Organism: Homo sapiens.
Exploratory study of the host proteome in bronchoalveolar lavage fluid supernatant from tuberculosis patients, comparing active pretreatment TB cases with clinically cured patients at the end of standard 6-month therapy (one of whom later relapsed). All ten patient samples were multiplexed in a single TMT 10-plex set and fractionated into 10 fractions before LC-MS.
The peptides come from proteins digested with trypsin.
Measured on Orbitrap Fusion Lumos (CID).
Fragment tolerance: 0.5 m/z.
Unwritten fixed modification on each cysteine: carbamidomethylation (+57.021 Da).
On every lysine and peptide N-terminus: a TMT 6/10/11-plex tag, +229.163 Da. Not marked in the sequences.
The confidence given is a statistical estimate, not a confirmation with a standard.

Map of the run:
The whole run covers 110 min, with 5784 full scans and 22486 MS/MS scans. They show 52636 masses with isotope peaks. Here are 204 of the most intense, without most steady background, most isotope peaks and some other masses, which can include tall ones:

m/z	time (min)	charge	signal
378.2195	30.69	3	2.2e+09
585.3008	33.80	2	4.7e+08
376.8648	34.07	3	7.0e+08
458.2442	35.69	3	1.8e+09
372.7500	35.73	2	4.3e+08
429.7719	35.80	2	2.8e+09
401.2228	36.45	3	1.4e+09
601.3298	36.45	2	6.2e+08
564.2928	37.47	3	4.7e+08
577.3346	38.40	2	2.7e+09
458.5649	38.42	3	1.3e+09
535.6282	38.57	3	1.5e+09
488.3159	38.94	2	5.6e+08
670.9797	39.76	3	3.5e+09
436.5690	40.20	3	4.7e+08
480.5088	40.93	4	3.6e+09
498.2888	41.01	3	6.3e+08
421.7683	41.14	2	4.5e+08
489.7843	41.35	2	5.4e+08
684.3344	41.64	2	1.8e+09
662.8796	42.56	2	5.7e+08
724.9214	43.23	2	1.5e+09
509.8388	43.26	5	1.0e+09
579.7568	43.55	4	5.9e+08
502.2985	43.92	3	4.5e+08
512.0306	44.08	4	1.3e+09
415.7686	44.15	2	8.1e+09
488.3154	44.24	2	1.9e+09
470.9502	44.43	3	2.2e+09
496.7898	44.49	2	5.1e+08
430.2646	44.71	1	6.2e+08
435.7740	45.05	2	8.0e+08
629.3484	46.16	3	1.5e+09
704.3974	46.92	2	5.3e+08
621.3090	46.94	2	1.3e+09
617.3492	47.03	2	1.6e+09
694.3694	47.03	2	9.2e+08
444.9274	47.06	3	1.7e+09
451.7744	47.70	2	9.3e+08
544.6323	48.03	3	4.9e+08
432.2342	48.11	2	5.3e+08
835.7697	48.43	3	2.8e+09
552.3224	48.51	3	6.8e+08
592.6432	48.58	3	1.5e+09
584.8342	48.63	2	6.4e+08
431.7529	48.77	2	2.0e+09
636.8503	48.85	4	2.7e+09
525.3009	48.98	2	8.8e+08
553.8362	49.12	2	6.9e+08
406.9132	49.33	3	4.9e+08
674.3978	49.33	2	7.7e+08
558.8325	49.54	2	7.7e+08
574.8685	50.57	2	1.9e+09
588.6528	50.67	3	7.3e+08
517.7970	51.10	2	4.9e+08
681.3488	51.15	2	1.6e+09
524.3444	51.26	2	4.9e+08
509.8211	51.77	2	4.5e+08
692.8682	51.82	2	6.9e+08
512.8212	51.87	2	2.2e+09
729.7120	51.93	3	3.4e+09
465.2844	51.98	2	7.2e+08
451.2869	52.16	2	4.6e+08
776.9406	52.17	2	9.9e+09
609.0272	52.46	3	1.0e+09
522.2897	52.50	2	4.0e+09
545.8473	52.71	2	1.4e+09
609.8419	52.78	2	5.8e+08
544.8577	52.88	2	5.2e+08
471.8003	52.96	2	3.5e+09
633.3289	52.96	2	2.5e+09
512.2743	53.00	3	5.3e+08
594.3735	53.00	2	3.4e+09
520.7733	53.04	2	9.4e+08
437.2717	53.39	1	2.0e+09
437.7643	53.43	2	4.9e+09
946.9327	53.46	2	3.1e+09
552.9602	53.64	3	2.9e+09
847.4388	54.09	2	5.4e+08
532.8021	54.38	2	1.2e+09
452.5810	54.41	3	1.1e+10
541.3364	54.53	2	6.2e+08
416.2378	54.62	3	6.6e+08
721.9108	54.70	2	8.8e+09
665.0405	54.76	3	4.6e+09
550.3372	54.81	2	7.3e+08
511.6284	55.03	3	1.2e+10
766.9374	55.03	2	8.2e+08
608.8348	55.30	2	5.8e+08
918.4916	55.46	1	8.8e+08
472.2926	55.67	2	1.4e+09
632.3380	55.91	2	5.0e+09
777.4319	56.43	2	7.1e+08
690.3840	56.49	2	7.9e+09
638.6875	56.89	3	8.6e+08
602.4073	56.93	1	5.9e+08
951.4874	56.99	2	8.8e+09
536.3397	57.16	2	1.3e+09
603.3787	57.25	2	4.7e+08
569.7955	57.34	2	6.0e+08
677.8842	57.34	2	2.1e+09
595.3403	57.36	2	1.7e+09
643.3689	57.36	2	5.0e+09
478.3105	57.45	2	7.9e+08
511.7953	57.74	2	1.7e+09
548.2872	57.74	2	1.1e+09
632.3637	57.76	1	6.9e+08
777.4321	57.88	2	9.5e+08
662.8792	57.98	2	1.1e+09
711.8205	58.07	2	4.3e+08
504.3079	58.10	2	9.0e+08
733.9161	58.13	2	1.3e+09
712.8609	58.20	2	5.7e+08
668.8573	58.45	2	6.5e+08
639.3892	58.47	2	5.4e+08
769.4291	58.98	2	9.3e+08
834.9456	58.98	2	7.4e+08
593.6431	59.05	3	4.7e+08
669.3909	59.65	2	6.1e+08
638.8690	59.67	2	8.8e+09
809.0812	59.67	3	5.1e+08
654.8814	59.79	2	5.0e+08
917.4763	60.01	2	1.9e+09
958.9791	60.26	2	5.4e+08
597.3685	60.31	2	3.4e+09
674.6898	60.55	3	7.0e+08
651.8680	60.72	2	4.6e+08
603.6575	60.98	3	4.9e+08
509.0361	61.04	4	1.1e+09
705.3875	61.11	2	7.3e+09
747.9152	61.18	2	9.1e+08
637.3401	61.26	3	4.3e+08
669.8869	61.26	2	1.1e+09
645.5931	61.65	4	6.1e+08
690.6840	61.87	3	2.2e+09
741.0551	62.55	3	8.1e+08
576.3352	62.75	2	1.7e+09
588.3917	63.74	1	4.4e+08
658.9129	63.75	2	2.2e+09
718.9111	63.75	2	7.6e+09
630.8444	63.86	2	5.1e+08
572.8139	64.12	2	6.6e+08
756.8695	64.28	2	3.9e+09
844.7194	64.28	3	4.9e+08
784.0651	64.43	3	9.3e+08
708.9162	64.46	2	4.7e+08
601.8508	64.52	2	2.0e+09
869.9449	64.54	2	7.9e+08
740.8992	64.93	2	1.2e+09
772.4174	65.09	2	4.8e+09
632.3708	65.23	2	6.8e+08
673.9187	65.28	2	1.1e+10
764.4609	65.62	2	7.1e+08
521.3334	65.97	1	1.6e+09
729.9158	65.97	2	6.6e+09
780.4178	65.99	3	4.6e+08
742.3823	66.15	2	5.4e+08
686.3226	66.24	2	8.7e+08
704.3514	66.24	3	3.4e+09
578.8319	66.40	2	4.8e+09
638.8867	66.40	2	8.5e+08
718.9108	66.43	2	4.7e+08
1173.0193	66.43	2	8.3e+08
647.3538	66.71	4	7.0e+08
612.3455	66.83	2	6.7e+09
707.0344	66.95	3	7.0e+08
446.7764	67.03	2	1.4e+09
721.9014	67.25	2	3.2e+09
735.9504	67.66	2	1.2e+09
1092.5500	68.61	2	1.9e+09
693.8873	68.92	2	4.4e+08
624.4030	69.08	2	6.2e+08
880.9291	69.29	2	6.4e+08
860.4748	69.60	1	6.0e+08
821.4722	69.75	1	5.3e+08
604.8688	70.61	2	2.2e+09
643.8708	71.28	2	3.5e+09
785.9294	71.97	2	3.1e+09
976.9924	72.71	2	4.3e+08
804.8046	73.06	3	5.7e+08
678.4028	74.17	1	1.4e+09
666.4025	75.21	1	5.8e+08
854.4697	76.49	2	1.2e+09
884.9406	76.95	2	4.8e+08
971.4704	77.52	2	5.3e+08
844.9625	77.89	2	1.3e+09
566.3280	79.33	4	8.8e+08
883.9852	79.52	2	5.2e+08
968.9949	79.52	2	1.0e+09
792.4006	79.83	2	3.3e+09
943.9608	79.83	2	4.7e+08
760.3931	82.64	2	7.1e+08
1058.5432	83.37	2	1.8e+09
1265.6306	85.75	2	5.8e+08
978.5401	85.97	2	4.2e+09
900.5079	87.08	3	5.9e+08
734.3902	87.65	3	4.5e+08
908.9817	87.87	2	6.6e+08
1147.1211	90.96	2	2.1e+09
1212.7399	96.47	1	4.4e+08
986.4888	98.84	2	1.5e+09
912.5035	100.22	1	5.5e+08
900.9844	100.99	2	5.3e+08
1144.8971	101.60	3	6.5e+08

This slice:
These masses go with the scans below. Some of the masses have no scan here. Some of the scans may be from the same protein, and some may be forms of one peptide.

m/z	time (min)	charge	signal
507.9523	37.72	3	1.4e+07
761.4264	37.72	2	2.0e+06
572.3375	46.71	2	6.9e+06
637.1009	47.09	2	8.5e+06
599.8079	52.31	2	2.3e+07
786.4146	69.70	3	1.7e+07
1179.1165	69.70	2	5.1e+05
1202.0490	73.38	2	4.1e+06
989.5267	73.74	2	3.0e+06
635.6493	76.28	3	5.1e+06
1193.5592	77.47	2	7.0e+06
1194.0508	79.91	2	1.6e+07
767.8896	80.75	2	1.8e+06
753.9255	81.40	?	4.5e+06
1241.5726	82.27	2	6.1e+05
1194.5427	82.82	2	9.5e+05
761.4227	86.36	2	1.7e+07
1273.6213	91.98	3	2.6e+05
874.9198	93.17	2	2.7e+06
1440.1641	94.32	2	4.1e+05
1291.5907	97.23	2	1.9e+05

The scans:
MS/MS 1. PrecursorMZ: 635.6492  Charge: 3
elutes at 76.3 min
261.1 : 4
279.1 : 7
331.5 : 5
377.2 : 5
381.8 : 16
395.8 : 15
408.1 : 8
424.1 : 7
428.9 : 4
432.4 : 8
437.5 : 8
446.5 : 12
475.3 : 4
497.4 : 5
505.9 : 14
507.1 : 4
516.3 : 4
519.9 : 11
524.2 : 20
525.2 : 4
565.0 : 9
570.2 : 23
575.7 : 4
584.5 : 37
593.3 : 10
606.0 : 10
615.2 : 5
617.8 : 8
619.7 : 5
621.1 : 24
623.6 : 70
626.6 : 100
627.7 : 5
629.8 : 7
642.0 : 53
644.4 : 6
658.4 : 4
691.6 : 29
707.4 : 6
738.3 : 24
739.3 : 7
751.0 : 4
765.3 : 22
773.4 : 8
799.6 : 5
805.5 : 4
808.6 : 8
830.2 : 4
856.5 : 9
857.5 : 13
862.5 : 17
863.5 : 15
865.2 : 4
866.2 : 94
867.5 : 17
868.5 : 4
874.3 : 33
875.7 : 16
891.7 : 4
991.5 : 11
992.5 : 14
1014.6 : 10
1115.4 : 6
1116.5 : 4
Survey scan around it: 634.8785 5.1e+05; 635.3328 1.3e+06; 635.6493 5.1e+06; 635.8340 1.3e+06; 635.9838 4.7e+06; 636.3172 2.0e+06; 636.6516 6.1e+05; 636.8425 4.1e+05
Suggested sequence: RFQETFEDVFSDR
Probability correct: 0.99
Source protein: Tartrate-resistant acid phosphatase type 5 (ACP5, P13686)
Assigned peaks:
377.2 → y3 +SDR
524.2 → y4 +F
738.3 → y6 +DV
867.5 → y7 +E
1014.6 → y8 +F
1115.4 → y9 +T
331.5 → b3++ +RFQ
395.8 → b4++ +E
891.7 → b5 +T
446.5 → b5++
519.9 → b6++ +F
584.5 → b7++ +E
642.0 → b8++ +D
691.6 → b9++ +V
765.3 → b10++ +F
808.6 → b11++ +S
866.2 → b12++ +D
516.3 → b2-NH3
644.4 → b3-NH3
773.4 → b4-NH3
525.2 → y4 isotope
739.3 → y6 isotope
868.5 → y7 isotope
1116.5 → y9 isotope

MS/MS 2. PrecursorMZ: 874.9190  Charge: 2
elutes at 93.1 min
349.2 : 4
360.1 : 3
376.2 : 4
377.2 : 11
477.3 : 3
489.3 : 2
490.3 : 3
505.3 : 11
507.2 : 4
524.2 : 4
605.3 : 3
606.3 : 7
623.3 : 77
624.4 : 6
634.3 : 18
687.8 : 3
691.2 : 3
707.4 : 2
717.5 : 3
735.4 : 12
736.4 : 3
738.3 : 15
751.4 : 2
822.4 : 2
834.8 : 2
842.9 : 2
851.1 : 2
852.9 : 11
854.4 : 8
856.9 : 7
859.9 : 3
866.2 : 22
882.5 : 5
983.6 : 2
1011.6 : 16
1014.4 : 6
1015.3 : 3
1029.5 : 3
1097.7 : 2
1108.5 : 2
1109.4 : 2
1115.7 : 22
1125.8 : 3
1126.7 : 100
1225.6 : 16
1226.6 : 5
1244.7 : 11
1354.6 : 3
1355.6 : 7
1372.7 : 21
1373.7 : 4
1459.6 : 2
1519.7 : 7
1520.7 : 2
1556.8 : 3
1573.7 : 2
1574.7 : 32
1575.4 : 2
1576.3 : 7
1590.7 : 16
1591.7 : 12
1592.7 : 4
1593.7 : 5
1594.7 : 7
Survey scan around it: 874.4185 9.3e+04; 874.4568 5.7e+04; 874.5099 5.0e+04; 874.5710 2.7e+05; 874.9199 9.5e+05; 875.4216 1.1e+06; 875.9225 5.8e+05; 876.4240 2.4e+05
Against scan 1, this peptide measures about 156.10 Da lighter. Recurring here: scan 1's y4, y6 and y8. Shifted by that mass: that scan's b5 to 735.4 (b4 here).
Suggested sequence: FQETFEDVFSDR
Probability correct: 0.99
Source protein: Tartrate-resistant acid phosphatase type 5 (ACP5, P13686)
Assigned peaks:
524.2 → y4
623.3 → y5 +V
738.3 → y6 +D
1014.4 → y8 +FE
1244.7 → y10 +ET
505.3 → b2 +FQ
634.3 → b3 +E
735.4 → b4 +T
882.5 → b5 +F
1011.6 → b6 +E
1126.7 → b7 +D
1225.6 → b8 +V
1459.6 → b10 +FS
1574.7 → b11 +D
360.1 → y3-NH3
507.2 → y4-NH3
605.3 → y5-H2O
717.5 → b4-H2O
1108.5 → b7-H2O
1556.8 → b11-H2O
349.2 → a1
477.3 → a2
707.4 → a4
854.4 → a5
983.6 → a6
377.2 → b1 or y3
1372.7 → b9 or y11
866.2 → parent-H2O++
624.4 → y5 isotope
736.4 → b4 isotope
1015.3 → y8 isotope
1109.4 → b7-H2O isotope

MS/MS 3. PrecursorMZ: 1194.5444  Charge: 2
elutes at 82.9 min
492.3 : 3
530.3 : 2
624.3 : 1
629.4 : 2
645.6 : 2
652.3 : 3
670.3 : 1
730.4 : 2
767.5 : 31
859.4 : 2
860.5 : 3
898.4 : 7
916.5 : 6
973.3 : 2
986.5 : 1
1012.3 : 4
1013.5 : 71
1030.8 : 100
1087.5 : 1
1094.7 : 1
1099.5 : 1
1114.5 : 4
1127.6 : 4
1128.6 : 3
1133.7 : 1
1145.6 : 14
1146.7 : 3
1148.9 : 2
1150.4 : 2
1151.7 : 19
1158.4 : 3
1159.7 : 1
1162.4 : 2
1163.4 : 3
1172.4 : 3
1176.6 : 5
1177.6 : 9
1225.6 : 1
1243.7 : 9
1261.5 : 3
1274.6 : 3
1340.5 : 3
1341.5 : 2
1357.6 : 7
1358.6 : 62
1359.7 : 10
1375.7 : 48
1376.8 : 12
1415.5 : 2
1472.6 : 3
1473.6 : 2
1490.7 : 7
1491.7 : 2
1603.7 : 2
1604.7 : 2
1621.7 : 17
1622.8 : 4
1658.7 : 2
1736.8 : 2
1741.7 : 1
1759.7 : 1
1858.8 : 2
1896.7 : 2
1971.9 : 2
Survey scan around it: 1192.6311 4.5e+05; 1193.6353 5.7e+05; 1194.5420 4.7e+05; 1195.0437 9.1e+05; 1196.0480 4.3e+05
Suggested sequence: VYCDMN[Deamidated]TEN[Deamidated]GGWTVIQNR
Probability correct: 0.99
Source protein: Fibrinogen beta chain (FGB, P02675)
Assigned peaks:
530.3 → y4
629.4 → y5 +V
730.4 → y6 +T
916.5 → y7 +W
1145.6 → y10 +N[Deamidated]GG
1274.6 → y11 +E
1375.7 → y12 +T
1490.7 → y13 +N[Deamidated]
1621.7 → y14 +M
1736.8 → y15 +D
492.3 → b2 +VY
652.3 → b3 +C
767.5 → b4 +D
898.4 → b5 +M
1013.5 → b6 +N[Deamidated]
1114.5 → b7 +T
1243.7 → b8 +E
1358.6 → b9 +N[Deamidated]
1472.6 → b11 +GG
1658.7 → b12 +W
1858.8 → b14 +TV
1971.9 → b15 +I
1127.6 → y10-H2O
1357.6 → y12-H2O
1603.7 → y14-H2O
1225.6 → b8-H2O
1340.5 → b9-H2O
1741.7 → b13-H2O
1030.8 → y9 or y17++
1146.7 → y10 isotope
1341.5 → b9-H2O isotope
1359.7 → b9 isotope
1376.8 → y12 isotope
1473.6 → b11 isotope
1491.7 → y13 isotope
1622.8 → y14 isotope

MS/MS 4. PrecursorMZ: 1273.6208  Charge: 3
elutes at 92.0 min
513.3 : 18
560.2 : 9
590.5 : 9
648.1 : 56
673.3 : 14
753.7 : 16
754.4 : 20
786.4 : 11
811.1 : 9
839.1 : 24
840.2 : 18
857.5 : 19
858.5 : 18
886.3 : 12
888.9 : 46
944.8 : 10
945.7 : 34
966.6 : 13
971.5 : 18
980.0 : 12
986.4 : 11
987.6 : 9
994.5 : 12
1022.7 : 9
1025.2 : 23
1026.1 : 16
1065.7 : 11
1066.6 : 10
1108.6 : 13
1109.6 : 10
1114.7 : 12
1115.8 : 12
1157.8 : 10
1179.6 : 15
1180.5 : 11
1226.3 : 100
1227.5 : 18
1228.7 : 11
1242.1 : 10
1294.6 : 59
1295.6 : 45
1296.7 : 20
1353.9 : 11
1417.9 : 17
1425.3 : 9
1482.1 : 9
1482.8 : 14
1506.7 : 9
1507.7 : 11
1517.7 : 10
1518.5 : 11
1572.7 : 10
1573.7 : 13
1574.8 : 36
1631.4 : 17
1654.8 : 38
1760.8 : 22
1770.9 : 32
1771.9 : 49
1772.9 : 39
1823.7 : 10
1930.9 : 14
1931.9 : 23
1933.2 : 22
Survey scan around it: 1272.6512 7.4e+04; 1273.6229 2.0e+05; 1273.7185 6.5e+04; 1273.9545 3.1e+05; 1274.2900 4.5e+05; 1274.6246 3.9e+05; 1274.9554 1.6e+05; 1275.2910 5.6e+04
Suggested sequence: APDAGGCLHADPDLGVLCPTGCQLQEALLQQER
Probability correct: 0.99
Source protein: Fibrinogen beta chain (FGB, P02675)
Assigned peaks:
560.2 → y4
673.3 → y5 +L
786.4 → y6 +L
857.5 → y7 +A
986.4 → y8 +E
1114.7 → y9 +Q
1572.7 → y13
1770.9 → y15 +PT
1930.9 → y16 +C
1022.7 → y17++ +L
513.3 → b3 +APD
971.5 → b8
1108.6 → b9 +H
1179.6 → b10 +A
590.5 → b10++
1294.6 → b11 +D
648.1 → b11++
1506.7 → b13 +PD
839.1 → b15++ +LG
1025.2 → b18++ +VLC
1482.1 → b26++
1573.7 → b28++ +AL
987.6 → y8 isotope
1109.6 → b9 isotope
1180.5 → b10 isotope
1295.6 → b11 isotope

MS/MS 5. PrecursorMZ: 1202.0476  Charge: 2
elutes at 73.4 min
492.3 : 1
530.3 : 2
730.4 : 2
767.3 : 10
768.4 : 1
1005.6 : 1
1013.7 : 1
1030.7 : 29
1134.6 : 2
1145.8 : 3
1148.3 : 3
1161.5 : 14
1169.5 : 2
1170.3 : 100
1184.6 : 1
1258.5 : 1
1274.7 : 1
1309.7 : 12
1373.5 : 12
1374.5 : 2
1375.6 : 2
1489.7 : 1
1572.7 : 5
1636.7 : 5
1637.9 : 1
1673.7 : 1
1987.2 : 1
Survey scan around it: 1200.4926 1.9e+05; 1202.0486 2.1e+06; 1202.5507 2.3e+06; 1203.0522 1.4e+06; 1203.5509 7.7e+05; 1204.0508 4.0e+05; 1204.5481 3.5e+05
Against scan 3, the neutral mass is about 15.01 Da heavier. The peaks in common include scan 3's b2, b4, y4 and y6. Moved by the same mass: that scan's b8 to 1258.5, b9 to 1373.5, b12 to 1673.7, y14 to 1636.7.
Suggested sequence: VYCDM[Oxidation]NTEN[Deamidated]GGWTVIQNR
Probability correct: 0.99
Source protein: Fibrinogen beta chain (FGB, P02675)
Assigned peaks:
530.3 → y4
730.4 → y6 +TV
1030.7 → y9 +GGW
1489.7 → y13
1636.7 → y14 +M[Oxidation]
492.3 → b2 +VY
767.3 → b4 +CD
1258.5 → b8
1373.5 → b9 +N[Deamidated]
1673.7 → b12 +GGW
768.4 → b4 isotope
1374.5 → b9 isotope

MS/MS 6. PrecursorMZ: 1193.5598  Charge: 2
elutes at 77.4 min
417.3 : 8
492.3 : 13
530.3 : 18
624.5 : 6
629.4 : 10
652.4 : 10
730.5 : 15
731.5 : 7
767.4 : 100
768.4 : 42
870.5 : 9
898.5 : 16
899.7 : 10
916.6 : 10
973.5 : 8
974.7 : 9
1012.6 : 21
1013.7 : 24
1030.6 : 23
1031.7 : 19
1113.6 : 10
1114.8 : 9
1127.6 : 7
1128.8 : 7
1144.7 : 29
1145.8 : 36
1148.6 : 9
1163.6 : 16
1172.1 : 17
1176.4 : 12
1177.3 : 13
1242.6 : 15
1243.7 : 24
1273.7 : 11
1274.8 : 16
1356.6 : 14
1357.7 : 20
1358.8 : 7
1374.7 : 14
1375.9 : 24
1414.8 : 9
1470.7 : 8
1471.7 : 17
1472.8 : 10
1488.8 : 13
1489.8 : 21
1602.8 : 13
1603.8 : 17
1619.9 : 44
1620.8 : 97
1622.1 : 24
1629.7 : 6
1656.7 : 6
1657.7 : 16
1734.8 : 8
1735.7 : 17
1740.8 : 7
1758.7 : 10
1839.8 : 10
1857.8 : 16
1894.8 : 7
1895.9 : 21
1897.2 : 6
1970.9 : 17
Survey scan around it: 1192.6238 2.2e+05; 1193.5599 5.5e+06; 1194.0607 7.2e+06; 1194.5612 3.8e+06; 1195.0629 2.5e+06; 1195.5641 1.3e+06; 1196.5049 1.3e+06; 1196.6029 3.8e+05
Against scan 3, this peptide measures about 1.97 Da lighter. Shared peaks include that scan's b2, b3, b4, b5, y4, y5, y6 and y7.
Suggested sequence: VYCDMNTENGGWTVIQNR
Probability correct: 0.99
Source protein: Fibrinogen beta chain (FGB, P02675)
Assigned peaks:
417.3 → y3 +QNR
530.3 → y4 +I
629.4 → y5 +V
730.5 → y6 +T
916.6 → y7 +W
973.5 → y8 +G
1030.6 → y9 +G
1144.7 → y10 +N
1273.7 → y11 +E
1374.7 → y12 +T
1488.8 → y13 +N
1619.9 → y14 +M
1734.8 → y15 +D
1894.8 → y16 +C
492.3 → b2 +VY
652.4 → b3 +C
767.4 → b4 +D
898.5 → b5 +M
1012.6 → b6 +N
1113.6 → b7 +T
1242.6 → b8 +E
1356.6 → b9 +N
1470.7 → b11 +GG
1656.7 → b12 +W
1127.6 → y10-NH3
1357.7 → y12-NH3
1471.7 → y13-NH3
1602.8 → y14-NH3
1740.8 → b13-NH3
624.5 → a3
870.5 → a5
731.5 → y6 isotope
768.4 → b4 isotope
1114.8 → b7 isotope
1358.8 → y12-NH3 isotope
1472.8 → y13-NH3 isotope

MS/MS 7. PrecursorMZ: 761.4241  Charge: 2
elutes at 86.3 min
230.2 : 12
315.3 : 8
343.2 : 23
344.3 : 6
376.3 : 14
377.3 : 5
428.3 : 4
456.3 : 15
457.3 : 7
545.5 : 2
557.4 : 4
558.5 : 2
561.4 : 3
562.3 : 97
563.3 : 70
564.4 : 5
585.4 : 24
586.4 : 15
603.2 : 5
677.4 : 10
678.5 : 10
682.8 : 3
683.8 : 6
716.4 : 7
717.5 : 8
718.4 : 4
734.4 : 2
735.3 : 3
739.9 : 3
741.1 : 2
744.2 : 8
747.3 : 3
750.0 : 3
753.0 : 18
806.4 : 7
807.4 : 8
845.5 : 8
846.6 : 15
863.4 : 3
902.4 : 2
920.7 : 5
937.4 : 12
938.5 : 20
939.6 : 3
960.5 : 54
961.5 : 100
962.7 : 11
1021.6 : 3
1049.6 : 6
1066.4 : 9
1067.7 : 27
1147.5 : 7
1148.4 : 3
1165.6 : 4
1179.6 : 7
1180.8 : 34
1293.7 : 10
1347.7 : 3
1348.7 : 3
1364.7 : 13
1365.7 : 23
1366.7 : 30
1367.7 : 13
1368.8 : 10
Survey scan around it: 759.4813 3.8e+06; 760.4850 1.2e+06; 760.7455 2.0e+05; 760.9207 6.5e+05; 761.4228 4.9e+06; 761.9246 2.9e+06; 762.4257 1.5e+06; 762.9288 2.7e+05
Suggested sequence: LIEMEDWK
Probability correct: 0.99
Source protein: Fibrinogen beta chain (FGB, P02675)
Assigned peaks:
376.3 → y1 +K
562.3 → y2 +W
677.4 → y3 +D
806.4 → y4 +E
937.4 → y5 +M
1066.4 → y6 +E
1179.6 → y7 +I
343.2 → b1 +L
456.3 → b2 +I
585.4 → b3 +E
716.4 → b4 +M
845.5 → b5 +E
960.5 → b6 +D
315.3 → a1
428.3 → a2
557.4 → a3
377.3 → y1 isotope

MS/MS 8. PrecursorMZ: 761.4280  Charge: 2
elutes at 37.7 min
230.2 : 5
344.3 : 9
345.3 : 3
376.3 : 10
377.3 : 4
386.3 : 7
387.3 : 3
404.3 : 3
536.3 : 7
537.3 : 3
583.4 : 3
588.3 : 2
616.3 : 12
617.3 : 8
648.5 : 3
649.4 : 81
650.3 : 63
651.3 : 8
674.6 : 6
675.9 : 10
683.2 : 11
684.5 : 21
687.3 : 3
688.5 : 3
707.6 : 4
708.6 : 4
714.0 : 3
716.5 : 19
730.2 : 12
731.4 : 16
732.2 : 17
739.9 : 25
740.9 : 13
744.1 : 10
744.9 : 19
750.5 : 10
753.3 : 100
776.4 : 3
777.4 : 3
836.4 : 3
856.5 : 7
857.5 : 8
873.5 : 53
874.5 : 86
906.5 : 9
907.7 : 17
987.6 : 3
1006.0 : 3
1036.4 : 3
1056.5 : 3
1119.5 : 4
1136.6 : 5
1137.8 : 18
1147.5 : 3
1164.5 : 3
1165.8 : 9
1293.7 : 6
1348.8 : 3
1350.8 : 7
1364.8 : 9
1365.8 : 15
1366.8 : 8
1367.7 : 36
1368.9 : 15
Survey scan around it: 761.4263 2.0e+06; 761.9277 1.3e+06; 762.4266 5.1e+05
Suggested sequence: RTEAADLCK
Probability correct: 0.98
Source protein: CD44 antigen (CD44, P16070)
Assigned peaks:
376.3 → y1 +K
536.3 → y2 +C
649.4 → y3 +L
906.5 → y6 +AAD
1136.6 → y8 +TE
386.3 → b1 +R
616.3 → b3 +TE
687.3 → b4 +A
344.3 → b4++
873.5 → b6 +AD
1119.5 → y8-NH3
856.5 → b6-NH3
588.3 → a3
753.3 → parent-NH3++
377.3 → y1 isotope
537.3 → y2 isotope

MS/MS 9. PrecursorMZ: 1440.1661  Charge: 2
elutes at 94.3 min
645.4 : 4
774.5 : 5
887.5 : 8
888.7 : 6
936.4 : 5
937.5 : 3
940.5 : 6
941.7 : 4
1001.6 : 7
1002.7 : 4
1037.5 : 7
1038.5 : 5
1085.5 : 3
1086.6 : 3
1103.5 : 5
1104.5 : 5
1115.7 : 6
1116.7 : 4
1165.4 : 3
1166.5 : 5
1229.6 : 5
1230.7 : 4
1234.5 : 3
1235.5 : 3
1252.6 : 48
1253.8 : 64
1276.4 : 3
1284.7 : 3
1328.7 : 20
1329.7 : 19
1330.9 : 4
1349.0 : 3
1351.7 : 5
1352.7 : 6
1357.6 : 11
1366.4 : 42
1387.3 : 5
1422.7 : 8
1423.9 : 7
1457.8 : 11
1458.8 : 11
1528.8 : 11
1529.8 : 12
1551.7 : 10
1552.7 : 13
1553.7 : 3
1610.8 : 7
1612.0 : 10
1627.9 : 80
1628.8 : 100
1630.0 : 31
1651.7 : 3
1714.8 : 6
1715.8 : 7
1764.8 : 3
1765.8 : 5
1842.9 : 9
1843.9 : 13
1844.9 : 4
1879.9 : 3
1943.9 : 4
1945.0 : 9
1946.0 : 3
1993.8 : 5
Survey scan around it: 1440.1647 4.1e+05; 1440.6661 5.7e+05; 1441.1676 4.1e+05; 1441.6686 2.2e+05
Suggested sequence: NSVDELNNNVEAVSQTSSSSFQYM
Probability correct: 0.99
Source protein: Fibrinogen beta chain (FGB, P02675)
Assigned peaks:
936.4 → y8
1037.5 → y9 +T
1165.4 → y10 +Q
1252.6 → y11 +S
1351.7 → y12 +V
1422.7 → y13 +A
1551.7 → y14 +E
1764.8 → y16 +NV
645.4 → b4
774.5 → b5 +E
887.5 → b6 +L
1001.6 → b7 +N
1115.7 → b8 +N
1229.6 → b9 +N
1328.7 → b10 +V
1457.8 → b11 +E
1528.8 → b12 +A
1627.9 → b13 +V
1714.8 → b14 +S
1842.9 → b15 +Q
1943.9 → b16 +T
1234.5 → y11-H2O
1235.5 → y11-NH3
1610.8 → b13-NH3
937.5 → y8 isotope
1002.7 → b7 isotope
1038.5 → y9 isotope
1116.7 → b8 isotope
1230.7 → b9 isotope
1329.7 → b10 isotope
1423.9 → y13 isotope
1458.8 → b11 isotope
1529.8 → b12 isotope
1628.8 → b13 isotope
1715.8 → b14 isotope

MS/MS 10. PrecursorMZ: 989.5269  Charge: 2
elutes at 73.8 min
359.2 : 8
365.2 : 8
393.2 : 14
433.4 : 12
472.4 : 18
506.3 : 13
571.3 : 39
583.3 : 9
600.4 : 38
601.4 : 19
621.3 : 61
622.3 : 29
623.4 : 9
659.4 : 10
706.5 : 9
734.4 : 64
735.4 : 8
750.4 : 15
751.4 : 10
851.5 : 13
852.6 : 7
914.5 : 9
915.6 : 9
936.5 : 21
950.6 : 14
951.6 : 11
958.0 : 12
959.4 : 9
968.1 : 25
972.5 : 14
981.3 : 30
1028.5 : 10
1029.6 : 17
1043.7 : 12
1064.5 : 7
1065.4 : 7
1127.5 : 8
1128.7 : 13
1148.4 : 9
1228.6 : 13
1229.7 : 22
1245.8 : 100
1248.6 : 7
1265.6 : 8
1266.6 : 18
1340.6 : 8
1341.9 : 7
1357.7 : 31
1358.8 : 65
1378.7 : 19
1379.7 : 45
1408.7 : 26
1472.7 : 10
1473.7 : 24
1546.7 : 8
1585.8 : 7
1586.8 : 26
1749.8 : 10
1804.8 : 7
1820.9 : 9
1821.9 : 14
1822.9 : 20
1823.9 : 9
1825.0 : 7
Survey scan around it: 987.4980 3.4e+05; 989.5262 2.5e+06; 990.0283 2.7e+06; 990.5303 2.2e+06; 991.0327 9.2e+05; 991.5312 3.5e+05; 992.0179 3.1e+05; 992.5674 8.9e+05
Suggested sequence: YIDETVNSNIPTNLR
Probability correct: 0.99
Source protein: Fibrinogen beta chain (FGB, P02675)
Assigned peaks:
600.4 → y5
914.5 → y8 +SNI
1028.5 → y9 +N
1127.5 → y10 +V
1228.6 → y11 +T
1357.7 → y12 +E
1472.7 → y13 +D
1585.8 → y14 +I
393.2 → b1 +Y
506.3 → b2 +I
621.3 → b3 +D
750.4 → b4 +E
851.5 → b5 +T
950.6 → b6 +V
1064.5 → b7 +N
1265.6 → b9 +SN
1378.7 → b10 +I
583.3 → y5-NH3
1340.6 → y12-NH3
1248.6 → b9-NH3
365.2 → a1
601.4 → y5 isotope
622.3 → b3 isotope
852.6 → b5 isotope
951.6 → b6 isotope

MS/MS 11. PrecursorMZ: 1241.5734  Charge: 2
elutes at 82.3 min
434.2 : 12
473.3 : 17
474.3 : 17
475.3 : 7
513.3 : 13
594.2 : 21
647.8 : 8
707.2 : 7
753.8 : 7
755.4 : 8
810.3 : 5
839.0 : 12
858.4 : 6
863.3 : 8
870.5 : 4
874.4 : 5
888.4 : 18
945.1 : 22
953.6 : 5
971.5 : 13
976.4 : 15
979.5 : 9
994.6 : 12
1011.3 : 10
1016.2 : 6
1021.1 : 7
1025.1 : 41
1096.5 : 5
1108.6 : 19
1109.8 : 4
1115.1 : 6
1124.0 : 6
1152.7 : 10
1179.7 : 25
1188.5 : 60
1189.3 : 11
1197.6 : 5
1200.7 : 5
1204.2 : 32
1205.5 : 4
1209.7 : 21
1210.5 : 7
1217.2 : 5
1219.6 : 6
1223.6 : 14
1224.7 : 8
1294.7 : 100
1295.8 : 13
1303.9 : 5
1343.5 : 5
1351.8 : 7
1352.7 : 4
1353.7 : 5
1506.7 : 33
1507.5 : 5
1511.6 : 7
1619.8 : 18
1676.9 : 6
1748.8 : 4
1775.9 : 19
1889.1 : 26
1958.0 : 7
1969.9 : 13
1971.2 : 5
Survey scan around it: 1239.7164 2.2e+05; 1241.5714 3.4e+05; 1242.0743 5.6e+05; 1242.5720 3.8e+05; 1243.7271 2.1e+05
Against scan 4, this peptide measures about 1336.71 Da lighter. Recurring here: scan 4's b8, b9, b10, b11, b11++, b13, b15++ and b18++. Moved by the same mass: that scan's y15 to 434.2 (y4 here), y16 to 594.2 (y5 here).
Suggested sequence: APDAGGCLHADPDLGVLCPTGC
Probability correct: 0.99
Source protein: Fibrinogen beta chain (FGB, P02675)
Assigned peaks:
434.2 → y4
594.2 → y5 +C
707.2 → y6 +L
863.3 → y8 +GV
976.4 → y9 +L
1188.5 → y11 +PD
1511.6 → y14 +HAD
1969.9 → y19
513.3 → b3 +APD
858.4 → b7
971.5 → b8 +L
1108.6 → b9 +H
1179.7 → b10 +A
1294.7 → b11 +D
647.8 → b11++
1506.7 → b13 +PD
1619.8 → b14 +L
1676.9 → b15 +G
839.0 → b15++
1775.9 → b16 +V
888.4 → b16++
1889.1 → b17 +L
945.1 → b17++
1025.1 → b18++ +C
1152.7 → b21++ +PTG
953.6 → b8-H2O
1189.3 → y11 isotope
1295.8 → b11 isotope
1507.5 → b13 isotope

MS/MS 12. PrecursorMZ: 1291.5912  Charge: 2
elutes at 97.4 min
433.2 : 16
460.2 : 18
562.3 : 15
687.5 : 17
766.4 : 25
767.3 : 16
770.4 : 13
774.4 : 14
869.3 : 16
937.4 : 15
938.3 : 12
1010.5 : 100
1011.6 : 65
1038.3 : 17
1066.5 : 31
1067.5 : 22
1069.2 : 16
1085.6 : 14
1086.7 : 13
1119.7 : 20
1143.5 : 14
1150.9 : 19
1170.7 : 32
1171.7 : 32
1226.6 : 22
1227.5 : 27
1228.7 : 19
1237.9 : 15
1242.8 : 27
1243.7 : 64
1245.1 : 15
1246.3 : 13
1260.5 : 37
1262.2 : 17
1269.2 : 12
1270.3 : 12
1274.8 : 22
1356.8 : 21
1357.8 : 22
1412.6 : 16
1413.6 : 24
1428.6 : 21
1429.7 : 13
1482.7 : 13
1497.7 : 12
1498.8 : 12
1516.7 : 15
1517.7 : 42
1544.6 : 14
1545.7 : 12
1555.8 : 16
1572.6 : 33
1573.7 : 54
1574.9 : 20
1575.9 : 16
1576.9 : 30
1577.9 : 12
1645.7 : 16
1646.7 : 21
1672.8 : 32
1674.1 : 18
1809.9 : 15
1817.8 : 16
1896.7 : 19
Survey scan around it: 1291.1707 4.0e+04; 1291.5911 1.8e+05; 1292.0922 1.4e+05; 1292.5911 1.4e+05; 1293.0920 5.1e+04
Suggested sequence: DDINSYECWCPFGFEGK
Probability correct: 0.99
Source protein: Coagulation factor IX (F9, P00740)
Assigned peaks:
433.2 → y2 +GK
562.3 → y3 +E
766.4 → y5 +GF
1010.5 → y7 +PF
1170.7 → y8 +C
1356.8 → y9 +W
1516.7 → y10 +C
1645.7 → y11 +E
1119.7 → y16++
460.2 → b2 +DD
687.5 → b4 +IN
774.4 → b5 +S
937.4 → b6 +Y
1066.5 → b7 +E
1226.6 → b8 +C
1412.6 → b9 +W
1572.6 → b10 +C
1544.6 → a10
767.3 → y5 isotope
1011.6 → y7 isotope
1067.5 → b7 isotope

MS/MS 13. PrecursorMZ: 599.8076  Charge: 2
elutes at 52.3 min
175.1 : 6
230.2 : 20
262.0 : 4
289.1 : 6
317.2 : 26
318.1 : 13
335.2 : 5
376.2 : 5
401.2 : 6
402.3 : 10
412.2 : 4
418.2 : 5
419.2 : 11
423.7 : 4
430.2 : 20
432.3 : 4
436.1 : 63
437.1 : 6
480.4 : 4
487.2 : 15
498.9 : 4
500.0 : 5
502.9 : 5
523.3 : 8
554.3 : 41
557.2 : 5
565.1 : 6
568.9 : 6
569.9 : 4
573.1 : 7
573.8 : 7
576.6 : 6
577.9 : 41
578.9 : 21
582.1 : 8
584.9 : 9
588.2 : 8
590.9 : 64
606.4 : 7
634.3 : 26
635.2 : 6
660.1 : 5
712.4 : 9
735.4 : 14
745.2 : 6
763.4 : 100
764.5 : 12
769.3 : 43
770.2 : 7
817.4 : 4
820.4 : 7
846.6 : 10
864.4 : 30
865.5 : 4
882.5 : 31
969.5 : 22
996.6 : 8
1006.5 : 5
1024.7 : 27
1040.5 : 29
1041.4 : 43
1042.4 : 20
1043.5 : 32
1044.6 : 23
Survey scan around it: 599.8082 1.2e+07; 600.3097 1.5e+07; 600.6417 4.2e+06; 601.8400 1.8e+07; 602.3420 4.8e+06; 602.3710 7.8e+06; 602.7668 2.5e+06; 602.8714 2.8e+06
Suggested sequence: SIGFETCR
Probability correct: 0.99
Source protein: CD44 antigen (CD44, P16070)
Assigned peaks:
175.1 → y1 +R
335.2 → y2 +C
436.1 → y3 +T
565.1 → y4 +E
712.4 → y5 +F
769.3 → y6 +G
882.5 → y7 +I
317.2 → b1 +S
430.2 → b2 +I
487.2 → b3 +G
634.3 → b4 +F
763.4 → b5 +E
864.4 → b6 +T
418.2 → y3-H2O
419.2 → y3-NH3
412.2 → b2-H2O
1006.5 → b7-H2O
289.1 → a1
402.3 → a2
606.4 → a4
735.4 → a5
590.9 → parent-H2O++
437.1 → y3 isotope
635.2 → b4 isotope
764.5 → b5 isotope
770.2 → y6 isotope
865.5 → b6 isotope

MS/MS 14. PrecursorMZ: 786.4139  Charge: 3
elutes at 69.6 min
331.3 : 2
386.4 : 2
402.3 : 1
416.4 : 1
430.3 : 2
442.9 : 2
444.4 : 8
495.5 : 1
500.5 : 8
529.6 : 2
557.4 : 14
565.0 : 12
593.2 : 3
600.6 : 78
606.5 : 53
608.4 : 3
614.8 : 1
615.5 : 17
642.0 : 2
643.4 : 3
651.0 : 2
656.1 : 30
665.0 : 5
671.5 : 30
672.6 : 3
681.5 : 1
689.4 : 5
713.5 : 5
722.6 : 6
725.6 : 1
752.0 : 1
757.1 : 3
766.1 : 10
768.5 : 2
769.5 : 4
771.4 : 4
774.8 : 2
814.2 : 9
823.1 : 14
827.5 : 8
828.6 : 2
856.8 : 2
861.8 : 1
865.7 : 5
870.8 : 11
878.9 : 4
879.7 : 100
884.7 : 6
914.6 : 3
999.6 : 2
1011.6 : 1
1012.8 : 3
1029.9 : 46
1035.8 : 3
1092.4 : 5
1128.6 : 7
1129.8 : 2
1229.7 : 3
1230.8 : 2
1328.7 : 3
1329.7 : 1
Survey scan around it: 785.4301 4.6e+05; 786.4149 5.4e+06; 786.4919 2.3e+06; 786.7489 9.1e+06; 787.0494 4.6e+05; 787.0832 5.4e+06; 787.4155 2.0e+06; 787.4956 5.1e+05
Suggested sequence: HQLYIDETVN[Deamidated]SNIPTNLR
Probability correct: 0.95
Source protein: Fibrinogen beta chain (FGB, P02675)
Assigned peaks:
402.3 → y3 +NLR
600.6 → y5 +PT
713.5 → y6 +I
827.5 → y7 +N
914.6 → y8 +S
608.4 → b3 +HQL
771.4 → b4 +Y
386.4 → b4++
884.7 → b5 +I
442.9 → b5++
999.6 → b6 +D
500.5 → b6++
1328.7 → b9 +ETV
665.0 → b9++
722.6 → b10++ +N[Deamidated]
766.1 → b11++ +S
823.1 → b12++ +N
879.7 → b13++ +I
1035.8 → b16++ +PTN
656.1 → b9-H2O++
757.1 → b11-H2O++
814.2 → b12-H2O++
870.8 → b13-H2O++
565.0 → y10++ or b7++
606.5 → y11-H2O++ or b8-H2O++
615.5 → y11++ or b8++
828.6 → y7 isotope
1329.7 → b9 isotope

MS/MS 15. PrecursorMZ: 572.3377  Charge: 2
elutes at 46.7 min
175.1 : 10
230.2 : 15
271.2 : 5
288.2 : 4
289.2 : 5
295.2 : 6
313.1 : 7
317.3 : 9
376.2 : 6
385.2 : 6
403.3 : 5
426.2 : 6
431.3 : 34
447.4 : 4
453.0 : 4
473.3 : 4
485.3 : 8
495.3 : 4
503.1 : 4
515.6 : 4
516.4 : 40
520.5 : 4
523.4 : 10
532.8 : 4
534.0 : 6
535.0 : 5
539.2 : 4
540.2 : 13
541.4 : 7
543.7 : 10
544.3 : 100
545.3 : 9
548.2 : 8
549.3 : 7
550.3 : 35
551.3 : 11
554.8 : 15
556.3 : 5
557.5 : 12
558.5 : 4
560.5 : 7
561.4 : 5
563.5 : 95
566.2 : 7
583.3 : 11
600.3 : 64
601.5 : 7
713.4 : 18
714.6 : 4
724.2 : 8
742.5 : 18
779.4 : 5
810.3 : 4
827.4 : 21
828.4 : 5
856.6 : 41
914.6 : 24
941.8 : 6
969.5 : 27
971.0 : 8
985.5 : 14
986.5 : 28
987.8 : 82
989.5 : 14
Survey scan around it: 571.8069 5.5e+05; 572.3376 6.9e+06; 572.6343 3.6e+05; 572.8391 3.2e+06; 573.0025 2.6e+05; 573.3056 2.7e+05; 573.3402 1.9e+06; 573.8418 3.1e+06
Compared with scan 10, the neutral mass is about 834.38 Da lighter. The peaks in common include that scan's y5. Shifted by that mass: scan 10's b9 to 431.3 (b2 here), b10 to 544.3 (b3 here).
Suggested sequence: SNIPTNLR
Probability correct: 0.99
Source protein: Fibrinogen beta chain (FGB, P02675)
Assigned peaks:
175.1 → y1 +R
288.2 → y2 +L
600.3 → y5 +PTN
713.4 → y6 +I
827.4 → y7 +N
317.3 → b1 +S
431.3 → b2 +N
544.3 → b3 +I
742.5 → b5 +PT
856.6 → b6 +N
969.5 → b7 +L
271.2 → y2-NH3
385.2 → y3-NH3
485.3 → y4-H2O
583.3 → y5-NH3
289.2 → a1
403.3 → a2
516.4 → a3
563.5 → parent-H2O++
545.3 → b3 isotope
601.5 → y5 isotope
714.6 → y6 isotope
828.4 → y7 isotope

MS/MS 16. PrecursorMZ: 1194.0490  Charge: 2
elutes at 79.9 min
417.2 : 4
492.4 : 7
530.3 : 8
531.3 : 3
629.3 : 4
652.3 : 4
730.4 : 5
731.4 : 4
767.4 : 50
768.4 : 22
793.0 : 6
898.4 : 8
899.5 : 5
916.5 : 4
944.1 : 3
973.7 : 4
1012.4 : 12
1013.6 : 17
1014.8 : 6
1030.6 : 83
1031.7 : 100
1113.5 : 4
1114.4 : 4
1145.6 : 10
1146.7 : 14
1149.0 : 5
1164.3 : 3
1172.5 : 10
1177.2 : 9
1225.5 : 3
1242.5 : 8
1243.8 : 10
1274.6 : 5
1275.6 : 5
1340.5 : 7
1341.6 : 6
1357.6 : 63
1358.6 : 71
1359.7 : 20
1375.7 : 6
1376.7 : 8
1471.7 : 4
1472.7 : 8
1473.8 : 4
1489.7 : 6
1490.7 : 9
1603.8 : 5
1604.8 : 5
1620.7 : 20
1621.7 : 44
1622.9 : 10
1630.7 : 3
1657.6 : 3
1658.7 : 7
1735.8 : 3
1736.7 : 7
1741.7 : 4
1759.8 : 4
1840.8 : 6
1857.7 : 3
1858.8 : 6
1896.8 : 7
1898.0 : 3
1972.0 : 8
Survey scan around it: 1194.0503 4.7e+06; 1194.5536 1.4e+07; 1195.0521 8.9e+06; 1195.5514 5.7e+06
Relative to scan 3, the neutral mass is about 0.99 Da lighter. Shared peaks include scan 3's b5, y4, y5, y6, y7, y10, y11 and y12.
Suggested sequence: VYCDMNTEN[Deamidated]GGWTVIQNR
Probability correct: 0.99
Source protein: Fibrinogen beta chain (FGB, P02675)
Assigned peaks:
417.2 → y3 +QNR
530.3 → y4 +I
629.3 → y5 +V
730.4 → y6 +T
916.5 → y7 +W
973.7 → y8 +G
1030.6 → y9 +G
1145.6 → y10 +N[Deamidated]
1274.6 → y11 +E
1375.7 → y12 +T
1489.7 → y13 +N
1620.7 → y14 +M
1735.8 → y15 +D
492.4 → b2 +VY
652.3 → b3 +C
767.4 → b4 +D
898.4 → b5 +M
1012.4 → b6 +N
1113.5 → b7 +T
1242.5 → b8 +E
1357.6 → b9 +N[Deamidated]
1657.6 → b12 +GGW
1857.7 → b14 +TV
1013.6 → y9-NH3
1358.6 → y12-NH3
1472.7 → y13-NH3
1603.8 → y14-NH3
1225.5 → b8-NH3
1340.5 → b9-NH3
1741.7 → b13-NH3
1840.8 → b14-NH3
531.3 → y4 isotope
768.4 → b4 isotope
1341.6 → b9-NH3 isotope
1359.7 → y12-NH3 isotope
1473.8 → y13-NH3 isotope
1604.8 → y14-NH3 isotope

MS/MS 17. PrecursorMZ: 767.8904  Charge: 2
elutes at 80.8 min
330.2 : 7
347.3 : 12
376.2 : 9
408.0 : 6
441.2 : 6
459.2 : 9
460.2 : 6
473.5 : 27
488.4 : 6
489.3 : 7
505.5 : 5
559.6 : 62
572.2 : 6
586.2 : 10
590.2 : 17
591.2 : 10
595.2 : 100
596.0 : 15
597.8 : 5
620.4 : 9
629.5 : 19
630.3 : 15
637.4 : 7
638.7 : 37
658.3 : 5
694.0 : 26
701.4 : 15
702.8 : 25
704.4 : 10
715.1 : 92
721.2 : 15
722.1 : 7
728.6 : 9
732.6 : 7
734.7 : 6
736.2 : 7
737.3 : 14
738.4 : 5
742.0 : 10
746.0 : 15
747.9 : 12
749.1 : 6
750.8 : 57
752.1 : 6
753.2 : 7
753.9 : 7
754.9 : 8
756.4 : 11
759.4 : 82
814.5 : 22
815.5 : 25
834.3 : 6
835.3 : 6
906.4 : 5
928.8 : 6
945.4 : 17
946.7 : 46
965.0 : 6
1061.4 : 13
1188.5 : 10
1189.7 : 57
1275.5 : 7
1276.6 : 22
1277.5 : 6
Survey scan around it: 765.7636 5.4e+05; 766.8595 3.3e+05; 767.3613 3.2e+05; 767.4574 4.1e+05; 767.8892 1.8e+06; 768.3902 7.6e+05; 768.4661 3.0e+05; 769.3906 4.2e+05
Suggested sequence: GTAGNALMDGASQL
Probability correct: 0.99
Source protein: Fibrinogen beta chain (FGB, P02675)
Assigned peaks:
347.3 → y3 +SQL
590.2 → y6 +DGA
721.2 → y7 +M
834.3 → y8 +L
459.2 → b3 +GTA
630.3 → b5 +GN
701.4 → b6 +A
814.5 → b7 +L
945.4 → b8 +M
1188.5 → b11 +DGA
1275.5 → b12 +S
330.2 → y3-NH3
572.2 → y6-H2O
441.2 → b3-H2O
488.4 → a4
722.1 → y7 isotope

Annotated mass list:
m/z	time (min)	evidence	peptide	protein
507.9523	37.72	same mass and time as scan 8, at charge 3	RTEAADLCK	CD44
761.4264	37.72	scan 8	RTEAADLCK	CD44
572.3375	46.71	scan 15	SNIPTNLR	FGB
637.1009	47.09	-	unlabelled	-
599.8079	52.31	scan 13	SIGFETCR	CD44
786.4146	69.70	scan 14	HQLYIDETVN[Deamidated]SNIPTNLR	FGB
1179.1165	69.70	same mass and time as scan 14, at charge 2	HQLYIDETVN[Deamidated]SNIPTNLR	FGB
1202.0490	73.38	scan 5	VYCDM[Oxidation]NTEN[Deamidated]GGWTVIQNR	FGB
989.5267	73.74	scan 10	YIDETVNSNIPTNLR	FGB
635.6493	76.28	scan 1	RFQETFEDVFSDR	ACP5
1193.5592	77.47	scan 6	VYCDMNTENGGWTVIQNR	FGB
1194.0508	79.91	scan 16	VYCDMNTEN[Deamidated]GGWTVIQNR	FGB
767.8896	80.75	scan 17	GTAGNALMDGASQL	FGB
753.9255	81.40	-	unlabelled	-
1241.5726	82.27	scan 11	APDAGGCLHADPDLGVLCPTGC	FGB
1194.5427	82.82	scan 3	VYCDMN[Deamidated]TEN[Deamidated]GGWTVIQNR	FGB
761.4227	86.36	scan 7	LIEMEDWK	FGB
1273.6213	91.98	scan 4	APDAGGCLHADPDLGVLCPTGCQLQEALLQQER	FGB
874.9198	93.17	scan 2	FQETFEDVFSDR	ACP5
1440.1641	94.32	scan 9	NSVDELNNNVEAVSQTSSSSFQYM	FGB
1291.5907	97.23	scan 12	DDINSYECWCPFGFEGK	F9

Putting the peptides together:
- Scans 1 and 2: 2 peptides of Tartrate-resistant acid phosphatase type 5 (ACP5, P13686). These scans cover residues 85-97 of its 325 residues.
- Scans 3, 4, 5, 6, 7, 9, 10, 11, 14, 15, 16 and 17: 9 peptides of Fibrinogen beta chain (FGB, P02675). These scans cover residues 89-121, 125-148, 179-196, 268-285, 341-348 and 377-390 of its 491 residues.
- Scans 8 and 13: 2 peptides of CD44 antigen (CD44, P16070). These scans cover residues 46-54 and 71-78 of its 742 residues.